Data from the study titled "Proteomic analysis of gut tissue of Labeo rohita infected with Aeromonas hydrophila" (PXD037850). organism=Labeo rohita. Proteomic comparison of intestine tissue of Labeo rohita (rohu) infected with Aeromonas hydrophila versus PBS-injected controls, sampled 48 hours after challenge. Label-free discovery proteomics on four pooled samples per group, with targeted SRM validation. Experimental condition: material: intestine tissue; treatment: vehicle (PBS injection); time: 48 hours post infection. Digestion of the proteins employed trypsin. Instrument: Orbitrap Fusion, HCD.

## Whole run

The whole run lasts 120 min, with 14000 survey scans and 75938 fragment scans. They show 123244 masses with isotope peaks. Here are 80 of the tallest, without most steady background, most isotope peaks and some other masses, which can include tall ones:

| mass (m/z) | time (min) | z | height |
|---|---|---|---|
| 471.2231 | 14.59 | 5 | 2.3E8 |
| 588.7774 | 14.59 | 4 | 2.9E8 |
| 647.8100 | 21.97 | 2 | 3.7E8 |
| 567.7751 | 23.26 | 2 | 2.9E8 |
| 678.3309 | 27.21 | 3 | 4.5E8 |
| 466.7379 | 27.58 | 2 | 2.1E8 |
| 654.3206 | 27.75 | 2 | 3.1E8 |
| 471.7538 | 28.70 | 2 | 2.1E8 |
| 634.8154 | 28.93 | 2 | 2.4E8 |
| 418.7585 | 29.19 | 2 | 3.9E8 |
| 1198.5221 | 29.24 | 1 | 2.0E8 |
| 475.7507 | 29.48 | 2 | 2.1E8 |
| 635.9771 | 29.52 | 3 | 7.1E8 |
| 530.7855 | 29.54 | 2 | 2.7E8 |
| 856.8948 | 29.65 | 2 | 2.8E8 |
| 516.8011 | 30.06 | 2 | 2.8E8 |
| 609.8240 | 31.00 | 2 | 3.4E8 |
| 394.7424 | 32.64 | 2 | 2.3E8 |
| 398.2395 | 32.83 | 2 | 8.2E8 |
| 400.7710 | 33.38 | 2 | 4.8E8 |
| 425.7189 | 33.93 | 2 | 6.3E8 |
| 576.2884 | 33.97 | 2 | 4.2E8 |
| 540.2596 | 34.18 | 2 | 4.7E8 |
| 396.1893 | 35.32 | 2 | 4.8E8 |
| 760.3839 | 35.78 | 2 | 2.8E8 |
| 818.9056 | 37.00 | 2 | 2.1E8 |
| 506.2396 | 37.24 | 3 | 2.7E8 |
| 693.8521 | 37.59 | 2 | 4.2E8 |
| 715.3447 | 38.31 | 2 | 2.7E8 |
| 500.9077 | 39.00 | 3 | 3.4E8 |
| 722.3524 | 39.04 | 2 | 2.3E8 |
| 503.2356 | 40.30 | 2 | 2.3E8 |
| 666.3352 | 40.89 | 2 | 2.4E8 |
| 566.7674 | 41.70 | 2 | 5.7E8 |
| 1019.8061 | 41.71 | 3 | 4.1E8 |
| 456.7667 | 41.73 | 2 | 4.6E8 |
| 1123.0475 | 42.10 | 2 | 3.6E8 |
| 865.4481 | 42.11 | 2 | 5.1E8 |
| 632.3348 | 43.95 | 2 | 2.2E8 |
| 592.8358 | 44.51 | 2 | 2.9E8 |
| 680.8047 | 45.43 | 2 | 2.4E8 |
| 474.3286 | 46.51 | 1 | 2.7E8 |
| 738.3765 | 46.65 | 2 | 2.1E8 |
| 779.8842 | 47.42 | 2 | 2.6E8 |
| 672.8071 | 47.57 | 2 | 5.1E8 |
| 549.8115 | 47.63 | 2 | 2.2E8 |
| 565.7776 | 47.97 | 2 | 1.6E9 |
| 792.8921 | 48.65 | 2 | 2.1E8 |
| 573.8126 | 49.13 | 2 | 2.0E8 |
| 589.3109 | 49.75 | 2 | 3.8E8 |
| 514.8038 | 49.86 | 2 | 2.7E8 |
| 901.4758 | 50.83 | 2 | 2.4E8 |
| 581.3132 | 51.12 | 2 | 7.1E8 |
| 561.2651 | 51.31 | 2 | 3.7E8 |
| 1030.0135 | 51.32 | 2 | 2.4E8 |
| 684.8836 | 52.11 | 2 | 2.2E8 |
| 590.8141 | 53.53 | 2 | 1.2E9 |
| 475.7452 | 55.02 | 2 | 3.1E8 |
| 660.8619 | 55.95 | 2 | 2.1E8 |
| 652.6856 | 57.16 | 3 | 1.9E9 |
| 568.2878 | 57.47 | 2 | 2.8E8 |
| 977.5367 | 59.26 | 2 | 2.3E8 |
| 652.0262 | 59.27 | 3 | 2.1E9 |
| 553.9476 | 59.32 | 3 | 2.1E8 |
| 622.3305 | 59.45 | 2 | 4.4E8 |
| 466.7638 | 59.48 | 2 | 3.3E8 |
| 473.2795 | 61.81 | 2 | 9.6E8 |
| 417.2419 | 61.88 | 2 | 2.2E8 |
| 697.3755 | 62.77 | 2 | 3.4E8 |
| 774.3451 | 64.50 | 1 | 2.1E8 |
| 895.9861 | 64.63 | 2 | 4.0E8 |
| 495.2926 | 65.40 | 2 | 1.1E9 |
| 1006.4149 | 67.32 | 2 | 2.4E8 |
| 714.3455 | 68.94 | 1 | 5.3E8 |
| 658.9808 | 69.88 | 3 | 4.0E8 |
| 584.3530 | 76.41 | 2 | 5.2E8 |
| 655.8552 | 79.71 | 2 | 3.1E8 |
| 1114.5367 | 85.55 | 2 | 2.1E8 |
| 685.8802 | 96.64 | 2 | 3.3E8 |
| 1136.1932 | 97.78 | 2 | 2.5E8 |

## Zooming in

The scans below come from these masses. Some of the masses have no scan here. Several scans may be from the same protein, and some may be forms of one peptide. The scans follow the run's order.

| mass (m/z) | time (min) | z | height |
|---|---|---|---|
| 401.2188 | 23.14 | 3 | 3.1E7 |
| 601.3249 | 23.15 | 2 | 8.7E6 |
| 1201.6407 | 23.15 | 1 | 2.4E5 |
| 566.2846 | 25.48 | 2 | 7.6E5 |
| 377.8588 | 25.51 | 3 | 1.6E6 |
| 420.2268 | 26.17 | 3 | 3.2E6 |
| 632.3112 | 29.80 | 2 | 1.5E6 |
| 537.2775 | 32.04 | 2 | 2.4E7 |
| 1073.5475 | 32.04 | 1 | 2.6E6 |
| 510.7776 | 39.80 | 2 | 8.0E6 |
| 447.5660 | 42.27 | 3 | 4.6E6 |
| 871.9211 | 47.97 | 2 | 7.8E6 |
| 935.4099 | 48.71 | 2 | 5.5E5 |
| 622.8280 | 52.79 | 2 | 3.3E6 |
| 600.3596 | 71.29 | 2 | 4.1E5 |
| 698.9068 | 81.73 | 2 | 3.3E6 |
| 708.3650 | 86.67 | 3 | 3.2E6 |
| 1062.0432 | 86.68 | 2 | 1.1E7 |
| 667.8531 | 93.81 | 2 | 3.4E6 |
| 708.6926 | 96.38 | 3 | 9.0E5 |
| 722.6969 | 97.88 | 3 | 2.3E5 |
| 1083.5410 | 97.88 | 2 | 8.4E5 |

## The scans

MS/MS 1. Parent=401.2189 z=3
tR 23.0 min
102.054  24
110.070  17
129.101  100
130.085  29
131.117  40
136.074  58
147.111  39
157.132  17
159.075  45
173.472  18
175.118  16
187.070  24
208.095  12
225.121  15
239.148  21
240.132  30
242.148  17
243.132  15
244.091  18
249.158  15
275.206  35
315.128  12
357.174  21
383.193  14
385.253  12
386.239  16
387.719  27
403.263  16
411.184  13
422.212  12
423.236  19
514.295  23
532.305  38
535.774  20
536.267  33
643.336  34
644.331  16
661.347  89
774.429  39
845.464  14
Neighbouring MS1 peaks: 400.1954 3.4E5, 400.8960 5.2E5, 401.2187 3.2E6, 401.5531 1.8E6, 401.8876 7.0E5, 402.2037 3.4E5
Peak labels: 147.111 is y1 +K, 275.206 is y2 +K, 403.263 is y3 +Q, 532.305 is y4 +E, 661.347 is y5 +E, 774.429 is y6 +L, 387.719 is y6^2, 845.464 is y7 +A, 423.236 is y7^2, 242.148 is b2 +LQ, 357.174 is b3 +D, 129.101 is y1-H2O, 130.085 is y1-NH3, 385.253 is y3-H2O, 386.239 is y3-NH3, 514.295 is y4-H2O, 643.336 is y5-H2O, 535.774 is y9-H2O^2, 536.267 is y9-NH3^2, 225.121 is b2-NH3, 411.184 is b4-NH3, 159.075 is int. DA-CO, 187.070 is int. DA, 243.132 is int. LE, 244.091 is int. QD, 315.128 is int. QDA, 102.054 is imm. E
What it could be:
  LQDALEEQKK 0.99

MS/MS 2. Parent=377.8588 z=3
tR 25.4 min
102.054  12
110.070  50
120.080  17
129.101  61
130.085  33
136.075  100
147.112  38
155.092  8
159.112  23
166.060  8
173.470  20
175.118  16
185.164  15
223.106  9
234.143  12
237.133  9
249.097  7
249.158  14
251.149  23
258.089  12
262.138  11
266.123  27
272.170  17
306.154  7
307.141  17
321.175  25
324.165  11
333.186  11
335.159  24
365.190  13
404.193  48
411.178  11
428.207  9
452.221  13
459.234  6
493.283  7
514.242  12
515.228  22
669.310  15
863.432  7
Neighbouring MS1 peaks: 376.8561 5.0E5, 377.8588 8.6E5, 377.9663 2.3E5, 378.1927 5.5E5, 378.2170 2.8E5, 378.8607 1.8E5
Peak labels: 147.112 is y1 +K, 307.141 is y2 +C(cam), 404.193 is y3 +P, 669.310 is y5 +HQ, 335.159 is y5^2, 428.207 is y7^2 +SV, 129.101 is y1-H2O, 130.085 is y1-NH3, 514.242 is y4-H2O, 515.228 is y4-NH3, 249.158 is a2, 237.133 is int. VH, 258.089 is int. PC(cam), 266.123 is int. HQ, 306.154 is int. SVH-H2O, 324.165 is int. SVH, 365.190 is int. VHQ, 452.221 is int. SVHQ, 110.070 is imm. H, 136.075 is imm. Y
What it could be:
  LYSVHQPC(cam)K 0.99

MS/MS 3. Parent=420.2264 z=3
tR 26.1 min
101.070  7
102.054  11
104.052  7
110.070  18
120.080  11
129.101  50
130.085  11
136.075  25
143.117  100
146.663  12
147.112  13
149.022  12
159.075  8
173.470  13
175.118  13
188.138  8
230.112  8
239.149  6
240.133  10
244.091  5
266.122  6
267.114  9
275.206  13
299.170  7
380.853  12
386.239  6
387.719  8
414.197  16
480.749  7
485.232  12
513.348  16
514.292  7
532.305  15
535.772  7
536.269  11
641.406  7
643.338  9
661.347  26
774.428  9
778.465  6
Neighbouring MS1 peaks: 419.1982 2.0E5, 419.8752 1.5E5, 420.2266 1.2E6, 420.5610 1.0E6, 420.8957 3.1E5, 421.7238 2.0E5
Compared with scan 1, the neutral mass is about 57.02 Da heavier. The peaks in common include that scan's y1, y2, y4, y5, y6 and y6^2. Shifted by that mass: that scan's b2 to 299.170, b3 to 414.197.
Peak labels: 147.112 is y1 +K, 275.206 is y2 +K, 532.305 is y4 +EQ, 661.347 is y5 +E, 774.428 is y6 +L, 387.719 is y6^2, 480.749 is y8^2 +DA, 299.170 is b2 +(cam)-LQ, 414.197 is b3 +D, 485.232 is b4 +A, 129.101 is y1-H2O, 130.085 is y1-NH3, 386.239 is y3-NH3, 514.292 is y4-H2O, 643.338 is y5-H2O, 535.772 is y9-H2O^2, 536.269 is y9-NH3^2, 143.117 is a1, 244.091 is int. QD, 101.070 is imm. Q, 102.054 is imm. E
What it could be:
  (cam)-LQDALEEQKK 0.75
  other 0.25

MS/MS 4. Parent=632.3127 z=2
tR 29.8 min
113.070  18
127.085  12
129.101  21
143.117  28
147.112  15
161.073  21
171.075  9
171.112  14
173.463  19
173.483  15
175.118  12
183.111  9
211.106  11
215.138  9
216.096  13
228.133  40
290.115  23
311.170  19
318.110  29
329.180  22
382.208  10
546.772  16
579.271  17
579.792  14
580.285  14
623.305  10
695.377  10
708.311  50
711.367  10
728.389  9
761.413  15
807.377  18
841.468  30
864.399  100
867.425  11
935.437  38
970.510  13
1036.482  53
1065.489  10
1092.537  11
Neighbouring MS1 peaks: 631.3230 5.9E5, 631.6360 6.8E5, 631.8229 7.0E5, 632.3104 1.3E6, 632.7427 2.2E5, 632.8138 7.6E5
Peak labels: 175.118 is y1 +R, 579.271 is y5, 708.311 is y6 +E, 807.377 is y7 +V, 864.399 is y8 +G, 935.437 is y9 +A, 1036.482 is y10 +T, 228.133 is b2 +LN, 329.180 is b3 +T, 211.106 is b2-NH3, 311.170 is b3-H2O, 382.208 is b4-H2O, 623.305 is prec-H2O^2, 216.096 is int. NT
What it could be:
  LNTAGVESTSER 0.99

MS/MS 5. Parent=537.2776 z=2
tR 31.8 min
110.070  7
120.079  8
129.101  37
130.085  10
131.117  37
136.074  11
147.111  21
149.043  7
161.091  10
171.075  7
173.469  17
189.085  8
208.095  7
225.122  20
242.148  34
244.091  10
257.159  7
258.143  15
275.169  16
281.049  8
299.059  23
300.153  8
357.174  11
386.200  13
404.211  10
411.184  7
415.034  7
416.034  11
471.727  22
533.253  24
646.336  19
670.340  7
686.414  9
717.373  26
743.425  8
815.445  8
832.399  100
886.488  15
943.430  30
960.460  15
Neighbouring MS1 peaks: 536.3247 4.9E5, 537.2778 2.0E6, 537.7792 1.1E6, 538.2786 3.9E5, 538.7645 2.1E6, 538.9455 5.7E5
Relative to scan 1, this peptide measures about 128.09 Da lighter. Shared peaks include that scan's b2, b3 and y1. Shifted by that mass: scan 1's y3 to 275.169 (y2 here), y4 to 404.211 (y3 here), y5 to 533.253 (y4 here), y6 to 646.336 (y5 here), y7 to 717.373 (y6 here).
Peak labels: 147.111 is y1 +K, 275.169 is y2 +Q, 404.211 is y3 +E, 533.253 is y4 +E, 646.336 is y5 +L, 717.373 is y6 +A, 832.399 is y7 +D, 960.460 is y8 +Q, 242.148 is b2 +LQ, 357.174 is b3 +D, 670.340 is b6 +ALE, 129.101 is y1-H2O, 130.085 is y1-NH3, 257.159 is y2-H2O, 258.143 is y2-NH3, 386.200 is y3-H2O, 943.430 is y8-NH3, 471.727 is y8-H2O^2, 225.122 is b2-NH3, 411.184 is b4-NH3, 244.091 is int. QD, 300.153 is int. DAL
What it could be:
  LQDALEEQK 0.99

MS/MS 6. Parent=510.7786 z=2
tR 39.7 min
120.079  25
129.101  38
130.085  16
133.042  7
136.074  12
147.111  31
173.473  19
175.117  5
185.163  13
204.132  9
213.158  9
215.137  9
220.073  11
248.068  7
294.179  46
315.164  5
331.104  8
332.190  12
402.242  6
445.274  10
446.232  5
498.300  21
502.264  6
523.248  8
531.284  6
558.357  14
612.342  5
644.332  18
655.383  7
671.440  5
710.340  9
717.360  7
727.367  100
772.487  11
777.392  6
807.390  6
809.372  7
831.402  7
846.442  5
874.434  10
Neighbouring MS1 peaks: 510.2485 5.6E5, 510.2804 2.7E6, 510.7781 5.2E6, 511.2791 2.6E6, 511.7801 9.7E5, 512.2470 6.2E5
Peak labels: 147.111 is y1 +K, 294.179 is y2 +F, 523.248 is y5 +GGD, 498.300 is b4, 612.342 is b6 +GG, 727.367 is b7 +D, 874.434 is b8 +F, 129.101 is y1-H2O, 130.085 is y1-NH3, 710.340 is b7-NH3, 846.442 is a8, 502.264 is prec-NH3^2, 120.079 is imm. F
What it could be:
  RLLDGGDFK 0.99
Probable co-eluting peptide: C(cam)STILIQGK (2+, m/z 510.28): 204.132 is y2, 248.068 is b2, 332.190 is y3, 445.274 is y4, 558.357 is y5, 671.440 is y6, 772.487 is y7

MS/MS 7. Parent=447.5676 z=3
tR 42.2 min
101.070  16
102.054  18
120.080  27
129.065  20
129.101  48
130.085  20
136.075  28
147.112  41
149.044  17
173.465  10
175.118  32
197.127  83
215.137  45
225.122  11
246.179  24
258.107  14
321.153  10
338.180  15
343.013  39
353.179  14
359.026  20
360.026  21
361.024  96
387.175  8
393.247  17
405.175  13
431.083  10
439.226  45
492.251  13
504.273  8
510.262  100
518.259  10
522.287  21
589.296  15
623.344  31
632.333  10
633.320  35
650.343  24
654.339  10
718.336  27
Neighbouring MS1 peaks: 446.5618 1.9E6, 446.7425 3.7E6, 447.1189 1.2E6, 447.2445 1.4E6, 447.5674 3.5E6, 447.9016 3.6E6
Peak labels: 175.118 is y1 +R, 338.180 is y2 +Y, 439.226 is y3 +T, 510.262 is y4 +A, 623.344 is y5 +I, 518.259 is b4, 589.296 is b5 +A, 718.336 is b6 +E, 321.153 is y2-NH3, 492.251 is y4-H2O, 654.339 is b6-CH4SO, 102.054 is imm. E, 136.075 is imm. Y
What it could be:
  M(ox)KLEAEIATYR 0.99

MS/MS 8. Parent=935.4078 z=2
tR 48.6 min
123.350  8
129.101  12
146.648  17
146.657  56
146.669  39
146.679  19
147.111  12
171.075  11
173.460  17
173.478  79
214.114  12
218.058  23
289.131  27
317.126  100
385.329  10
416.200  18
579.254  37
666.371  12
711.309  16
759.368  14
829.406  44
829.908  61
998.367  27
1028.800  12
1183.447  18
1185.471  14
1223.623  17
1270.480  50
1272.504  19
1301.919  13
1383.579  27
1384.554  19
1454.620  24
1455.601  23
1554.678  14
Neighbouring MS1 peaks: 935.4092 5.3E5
Peak labels: 147.111 is y1 +K, 579.254 is y6, 998.367 is y10, 1183.447 is y12 +GQ, 1270.480 is y13 +S, 1383.579 is y14 +L, 1454.620 is y15 +A, 218.058 is b2 +C(cam)G, 317.126 is b3 +V, 416.200 is b4 +V, 129.101 is y1-H2O, 289.131 is a3
What it could be:
  C(cam)GVVALSGQC(cam)GAMGGSC(cam)AK 0.99

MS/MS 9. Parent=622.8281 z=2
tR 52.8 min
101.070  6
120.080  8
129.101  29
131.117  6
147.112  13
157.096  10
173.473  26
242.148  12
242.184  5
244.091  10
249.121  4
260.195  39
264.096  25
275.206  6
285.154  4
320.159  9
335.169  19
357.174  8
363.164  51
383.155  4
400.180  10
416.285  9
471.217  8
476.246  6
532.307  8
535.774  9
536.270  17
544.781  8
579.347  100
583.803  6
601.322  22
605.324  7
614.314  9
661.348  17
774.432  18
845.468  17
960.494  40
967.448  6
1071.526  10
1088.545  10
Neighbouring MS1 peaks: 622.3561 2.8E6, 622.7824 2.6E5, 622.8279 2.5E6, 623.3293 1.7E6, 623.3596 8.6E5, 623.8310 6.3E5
Relative to scan 1, the neutral mass is about 43.01 Da heavier. Shared peaks include that scan's y1, y2, y4, y5, y6 and y7. Moved by the same mass: that scan's b2 to 285.154, b3 to 400.180.
Peak labels: 147.112 is y1 +K, 275.206 is y2 +K, 532.307 is y4 +EQ, 661.348 is y5 +E, 774.432 is y6 +L, 845.468 is y7 +A, 960.494 is y8 +D, 1088.545 is y9 +Q, 544.781 is y9^2, 157.096 is b1 +(carb)-L, 285.154 is b2 +Q, 400.180 is b3 +D, 471.217 is b4 +A, 1071.526 is y9-NH3, 535.774 is y9-H2O^2, 536.270 is y9-NH3^2, 383.155 is b3-NH3, 129.101 is a1, 614.314 is prec-NH3^2, 101.070 is imm. Q
What it could be:
  (carb)-LQDALEEQKK 0.85
  other 0.15

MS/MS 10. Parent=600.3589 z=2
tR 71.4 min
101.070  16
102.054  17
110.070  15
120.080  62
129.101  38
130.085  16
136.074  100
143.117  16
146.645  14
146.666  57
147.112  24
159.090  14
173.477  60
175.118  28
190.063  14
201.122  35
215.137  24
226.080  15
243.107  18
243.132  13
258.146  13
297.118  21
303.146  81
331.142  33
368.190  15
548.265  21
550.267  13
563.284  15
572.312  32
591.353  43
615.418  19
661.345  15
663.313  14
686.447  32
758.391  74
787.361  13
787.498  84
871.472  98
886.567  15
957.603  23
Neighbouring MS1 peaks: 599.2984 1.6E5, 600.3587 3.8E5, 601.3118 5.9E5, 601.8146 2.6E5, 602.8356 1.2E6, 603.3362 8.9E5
Peak labels: 175.118 is y1 +R, 615.418 is y5, 686.447 is y6 +A, 787.498 is y7 +T, 886.567 is y8 +V, 957.603 is y9 +A, 243.107 is b2 +QN, 226.080 is b2-NH3, 297.118 is b3-NH3, 101.070 is a1, 591.353 is prec-H2O^2
What it could be:
  QNAVTALLLTR 0.99

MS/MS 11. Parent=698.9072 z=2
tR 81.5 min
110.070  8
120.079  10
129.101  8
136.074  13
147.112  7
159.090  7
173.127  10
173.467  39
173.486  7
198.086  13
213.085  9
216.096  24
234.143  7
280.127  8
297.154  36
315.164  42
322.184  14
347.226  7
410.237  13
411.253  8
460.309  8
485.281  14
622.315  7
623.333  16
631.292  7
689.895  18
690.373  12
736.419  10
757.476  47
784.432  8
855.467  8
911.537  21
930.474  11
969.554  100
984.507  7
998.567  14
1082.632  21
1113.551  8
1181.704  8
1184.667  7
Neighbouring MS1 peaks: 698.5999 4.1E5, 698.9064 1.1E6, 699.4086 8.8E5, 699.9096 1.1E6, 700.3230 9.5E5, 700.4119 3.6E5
Peak labels: 147.112 is y1 +K, 234.143 is y2 +S, 347.226 is y3 +L, 460.309 is y4 +I, 757.476 is y7 +PSL, 969.554 is y9 +PD, 485.281 is y9^2, 1082.632 is y10 +L, 1181.704 is y11 +V, 216.096 is b2 +QS, 315.164 is b3 +V, 129.101 is y1-H2O, 855.467 is y8-NH3, 198.086 is b2-H2O, 297.154 is b3-H2O, 410.237 is b4-H2O, 622.315 is b6-H2O, 689.895 is prec-H2O^2, 213.085 is int. PD, 623.333 is int. PDPSLI
What it could be:
  QSVLPDPSLILSK 0.99

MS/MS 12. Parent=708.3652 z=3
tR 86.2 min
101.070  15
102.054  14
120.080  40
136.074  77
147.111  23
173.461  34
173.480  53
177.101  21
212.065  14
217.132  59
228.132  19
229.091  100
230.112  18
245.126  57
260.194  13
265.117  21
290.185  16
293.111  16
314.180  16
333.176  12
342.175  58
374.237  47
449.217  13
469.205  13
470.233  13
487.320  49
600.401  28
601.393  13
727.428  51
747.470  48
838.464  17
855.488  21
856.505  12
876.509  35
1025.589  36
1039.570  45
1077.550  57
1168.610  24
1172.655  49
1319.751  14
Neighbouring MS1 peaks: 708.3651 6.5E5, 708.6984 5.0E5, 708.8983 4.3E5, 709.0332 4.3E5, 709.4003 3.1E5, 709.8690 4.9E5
Peak labels: 147.111 is y1 +K, 260.194 is y2 +I, 374.237 is y3 +N, 487.320 is y4 +L, 600.401 is y5 +L, 747.470 is y6 +F, 876.509 is y7 +E, 1039.570 is y8 +Y, 1168.610 is y9 +E, 229.091 is b2 +NN, 342.175 is b3 +I, 470.233 is b4 +Q, 212.065 is b2-NH3, 314.180 is a3, 228.132 is int. NI, 230.112 is int. QT, 265.117 is int. EY-CO, 293.111 is int. EY, 101.070 is imm. Q, 102.054 is imm. E, 120.080 is imm. F, 136.074 is imm. Y
What it could be:
  NNIQQQTQEYEFLLNIK 0.99

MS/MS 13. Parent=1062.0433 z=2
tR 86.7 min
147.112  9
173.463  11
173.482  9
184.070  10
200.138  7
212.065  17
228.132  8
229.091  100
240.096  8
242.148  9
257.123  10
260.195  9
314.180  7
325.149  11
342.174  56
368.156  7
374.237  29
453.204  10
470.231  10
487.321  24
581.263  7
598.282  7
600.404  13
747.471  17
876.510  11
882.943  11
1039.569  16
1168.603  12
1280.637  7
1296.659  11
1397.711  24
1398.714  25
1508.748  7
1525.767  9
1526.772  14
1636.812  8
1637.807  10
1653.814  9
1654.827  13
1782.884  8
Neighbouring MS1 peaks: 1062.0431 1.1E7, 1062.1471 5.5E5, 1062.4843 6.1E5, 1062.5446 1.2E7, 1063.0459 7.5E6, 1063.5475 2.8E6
Same neutral mass as scan 12, in a different charge state. The peaks in common include that scan's y2, y3, y4, y5, y6, y7, y8 and y9.
Peak labels: 147.112 is y1 +K, 260.195 is y2 +I, 374.237 is y3 +N, 487.321 is y4 +L, 600.404 is y5 +L, 747.471 is y6 +F, 876.510 is y7 +E, 1039.569 is y8 +Y, 1168.603 is y9 +E, 1296.659 is y10 +Q, 1397.711 is y11 +T, 1525.767 is y12 +Q, 1653.814 is y13 +Q, 229.091 is b2 +NN, 342.174 is b3 +I, 470.231 is b4 +Q, 598.282 is b5 +Q, 1508.748 is y12-NH3, 1636.812 is y13-NH3, 882.943 is y14-NH3^2, 212.065 is b2-NH3, 325.149 is b3-NH3, 453.204 is b4-NH3, 581.263 is b5-NH3, 314.180 is a3, 200.138 is int. NI-CO, 228.132 is int. NI, 242.148 is int. IQ, 257.123 is int. QQ, 1398.714 is y11+i, 1526.772 is y12+i, 1637.807 is y13-NH3+i, 1654.827 is y13+i
What it could be:
  NNIQQQTQEYEFLLNIK 0.99

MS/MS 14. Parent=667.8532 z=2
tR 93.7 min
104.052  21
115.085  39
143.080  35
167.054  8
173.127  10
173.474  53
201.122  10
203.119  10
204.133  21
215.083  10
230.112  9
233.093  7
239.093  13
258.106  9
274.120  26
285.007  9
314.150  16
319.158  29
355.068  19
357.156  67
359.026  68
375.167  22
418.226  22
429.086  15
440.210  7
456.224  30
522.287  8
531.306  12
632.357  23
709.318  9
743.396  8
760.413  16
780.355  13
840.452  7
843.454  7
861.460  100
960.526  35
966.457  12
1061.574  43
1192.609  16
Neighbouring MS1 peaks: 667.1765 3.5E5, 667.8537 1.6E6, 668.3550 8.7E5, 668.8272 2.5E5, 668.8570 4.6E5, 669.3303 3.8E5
Peak labels: 204.133 is y2 +GK, 319.158 is y3 +D, 418.226 is y4 +V, 531.306 is y5 +L, 632.357 is y6 +T, 760.413 is y7 +Q, 861.460 is y8 +T, 960.526 is y9 +V, 1061.574 is y10 +T, 1192.609 is y11 +M, 143.080 is b1 +(carb)-V, 274.120 is b2 +M, 375.167 is b3 +T, 843.454 is y8-H2O, 522.287 is y10-H2O^2, 357.156 is b3-H2O, 456.224 is b4-H2O, 115.085 is a1, 173.127 is int. TV-CO, 201.122 is int. TV, 215.083 is int. MT-H2O, 230.112 is int. TQ, 233.093 is int. MT, 104.052 is imm. M
What it could be:
  (carb)-VMTVTQTLVDGK 0.85
  other 0.15

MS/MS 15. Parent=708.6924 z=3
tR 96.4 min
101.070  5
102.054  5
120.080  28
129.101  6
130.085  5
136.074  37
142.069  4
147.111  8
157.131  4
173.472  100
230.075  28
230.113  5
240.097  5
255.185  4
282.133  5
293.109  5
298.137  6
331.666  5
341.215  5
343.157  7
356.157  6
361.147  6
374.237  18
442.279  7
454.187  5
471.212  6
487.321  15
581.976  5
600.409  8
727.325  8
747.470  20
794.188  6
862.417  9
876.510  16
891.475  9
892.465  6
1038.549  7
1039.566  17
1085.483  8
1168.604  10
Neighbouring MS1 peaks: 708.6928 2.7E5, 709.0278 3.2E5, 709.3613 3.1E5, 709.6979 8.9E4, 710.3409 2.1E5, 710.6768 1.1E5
Against scan 12, the neutral mass is about 0.98 Da heavier. Shared peaks include scan 12's y1, y3, y4, y5, y6, y7, y8 and y9. Moved by the same mass: that scan's b2 to 230.075, b3 to 343.157, b4 to 471.212.
Peak labels: 147.111 is y1 +K, 374.237 is y3 +NI, 487.321 is y4 +L, 600.409 is y5 +L, 747.470 is y6 +F, 876.510 is y7 +E, 1039.566 is y8 +Y, 1168.604 is y9 +E, 230.075 is b2 +NN(deam), 343.157 is b3 +I, 471.212 is b4 +Q, 727.325 is b6 +QQ, 1085.483 is b9 +TQE, 129.101 is y1-H2O, 130.085 is y1-NH3, 454.187 is b4-NH3, 230.113 is int. QT, 293.109 is int. EY, 341.215 is int. LLN, 101.070 is imm. Q, 102.054 is imm. E, 120.080 is imm. F, 136.074 is imm. Y
What it could be:
  NN(deam)IQQQTQEYEFLLNIK 0.60
  N(deam)NIQQQTQEYEFLLNIK 0.40

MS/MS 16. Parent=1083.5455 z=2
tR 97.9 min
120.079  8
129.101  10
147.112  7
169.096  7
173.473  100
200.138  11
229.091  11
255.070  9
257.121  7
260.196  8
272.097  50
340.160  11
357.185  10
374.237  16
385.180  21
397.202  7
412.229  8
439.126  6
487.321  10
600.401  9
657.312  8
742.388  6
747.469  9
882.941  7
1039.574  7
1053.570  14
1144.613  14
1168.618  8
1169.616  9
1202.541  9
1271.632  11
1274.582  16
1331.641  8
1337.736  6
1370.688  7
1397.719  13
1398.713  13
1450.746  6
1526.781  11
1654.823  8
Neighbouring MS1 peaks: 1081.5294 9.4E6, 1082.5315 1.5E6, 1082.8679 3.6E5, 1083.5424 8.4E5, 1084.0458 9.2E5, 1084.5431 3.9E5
Compared with scan 12, this peptide measures about 43.00 Da heavier. Recurring here: that scan's y1, y2, y3, y4, y5, y6, y8 and y9. Shifted by that mass: that scan's b2 to 272.097, b3 to 385.180.
Peak labels: 147.112 is y1 +K, 260.196 is y2 +I, 374.237 is y3 +N, 487.321 is y4 +L, 600.401 is y5 +L, 747.469 is y6 +F, 1039.574 is y8 +YE, 1168.618 is y9 +E, 1397.719 is y11 +TQ, 272.097 is b2 +(carb)-NN, 385.180 is b3 +I, 129.101 is y1-H2O, 882.941 is y14-NH3^2, 255.070 is b2-NH3, 357.185 is a3, 120.079 is imm. F, 1169.616 is y9+i, 1398.713 is y11+i
What it could be:
  (carb)-NNIQQQTQEYEFLLNIK 0.85
  other 0.15

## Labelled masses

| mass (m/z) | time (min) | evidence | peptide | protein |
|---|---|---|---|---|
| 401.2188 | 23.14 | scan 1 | LQDALEEQKK | Type I cytoskeletal 18 (A0A498L7I0) |
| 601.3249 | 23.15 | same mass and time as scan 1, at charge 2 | LQDALEEQKK | Type I cytoskeletal 18 (A0A498L7I0) |
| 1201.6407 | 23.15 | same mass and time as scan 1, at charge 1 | LQDALEEQKK | Type I cytoskeletal 18 (A0A498L7I0) |
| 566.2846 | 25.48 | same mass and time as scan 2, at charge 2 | LYSVHQPC(cam)K | Microfibrillar-associated protein 2 (A0ABQ8LAU8) |
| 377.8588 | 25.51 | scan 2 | LYSVHQPC(cam)K | Microfibrillar-associated protein 2 (A0ABQ8LAU8) |
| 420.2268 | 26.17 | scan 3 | (cam)-LQDALEEQKK (uncertain) | Type I cytoskeletal 18 (A0A498L7I0), if the peptide is right |
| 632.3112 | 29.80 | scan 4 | LNTAGVESTSER | Cullin-9 isoform X1 (A0A498MUU2) |
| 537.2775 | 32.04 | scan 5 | LQDALEEQK | Type I cytoskeletal 18 (A0A498L7I0) |
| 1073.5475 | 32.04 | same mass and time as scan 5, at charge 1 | LQDALEEQK | Type I cytoskeletal 18 (A0A498L7I0) |
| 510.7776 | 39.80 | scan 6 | RLLDGGDFK | Type I cytoskeletal 18 (A0A498L7I0) |
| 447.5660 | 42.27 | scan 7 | M(ox)KLEAEIATYR | Type I cytoskeletal 18 (A0A498L7I0) |
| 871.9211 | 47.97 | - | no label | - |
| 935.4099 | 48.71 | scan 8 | C(cam)GVVALSGQC(cam)GAMGGSC(cam)AK | Microfibrillar-associated protein 2 (A0ABQ8LAU8) |
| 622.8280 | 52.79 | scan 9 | (carb)-LQDALEEQKK | Type I cytoskeletal 18 (A0A498L7I0) |
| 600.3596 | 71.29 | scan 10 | QNAVTALLLTR | Cullin-9 isoform X1 (A0A498MUU2) |
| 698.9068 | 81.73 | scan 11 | QSVLPDPSLILSK | NADH dehydrogenase [ubiquinone] 1 beta subcomplex subunit 10 (A0ABQ8MUR4) |
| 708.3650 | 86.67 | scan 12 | NNIQQQTQEYEFLLNIK | Type I cytoskeletal 18 (A0A498L7I0) |
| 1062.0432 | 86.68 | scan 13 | NNIQQQTQEYEFLLNIK | Type I cytoskeletal 18 (A0A498L7I0) |
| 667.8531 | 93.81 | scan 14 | (carb)-VMTVTQTLVDGK | Type I cytoskeletal 18 (A0A498L7I0) |
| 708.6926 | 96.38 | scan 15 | NN(deam)IQQQTQEYEFLLNIK (site uncertain) | Type I cytoskeletal 18 (A0A498L7I0) |
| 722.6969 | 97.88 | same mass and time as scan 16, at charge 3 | (carb)-NNIQQQTQEYEFLLNIK | Type I cytoskeletal 18 (A0A498L7I0) |
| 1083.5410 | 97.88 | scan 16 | (carb)-NNIQQQTQEYEFLLNIK | Type I cytoskeletal 18 (A0A498L7I0) |

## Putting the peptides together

- Scans 1, 5, 6, 7, 9, 12, 13, 14, 15 and 16: 6 peptides of Type I cytoskeletal 18 (ROHU_030168, A0A498L7I0). These scans cover residues 361-407 and 410-421 of its 434 residues. Scan 3 may belong here too.
- Scans 2 and 8: 2 peptides of Microfibrillar-associated protein 2 (H4Q32_030784, A0ABQ8LAU8). These scans cover residues 219-227 and 272-290 of its 295 residues.
- Scans 4 and 10: 2 peptides of Cullin-9 isoform X1 (ROHU_024879, A0A498MUU2). These scans cover residues 347-358 and 848-858 of its 2578 residues.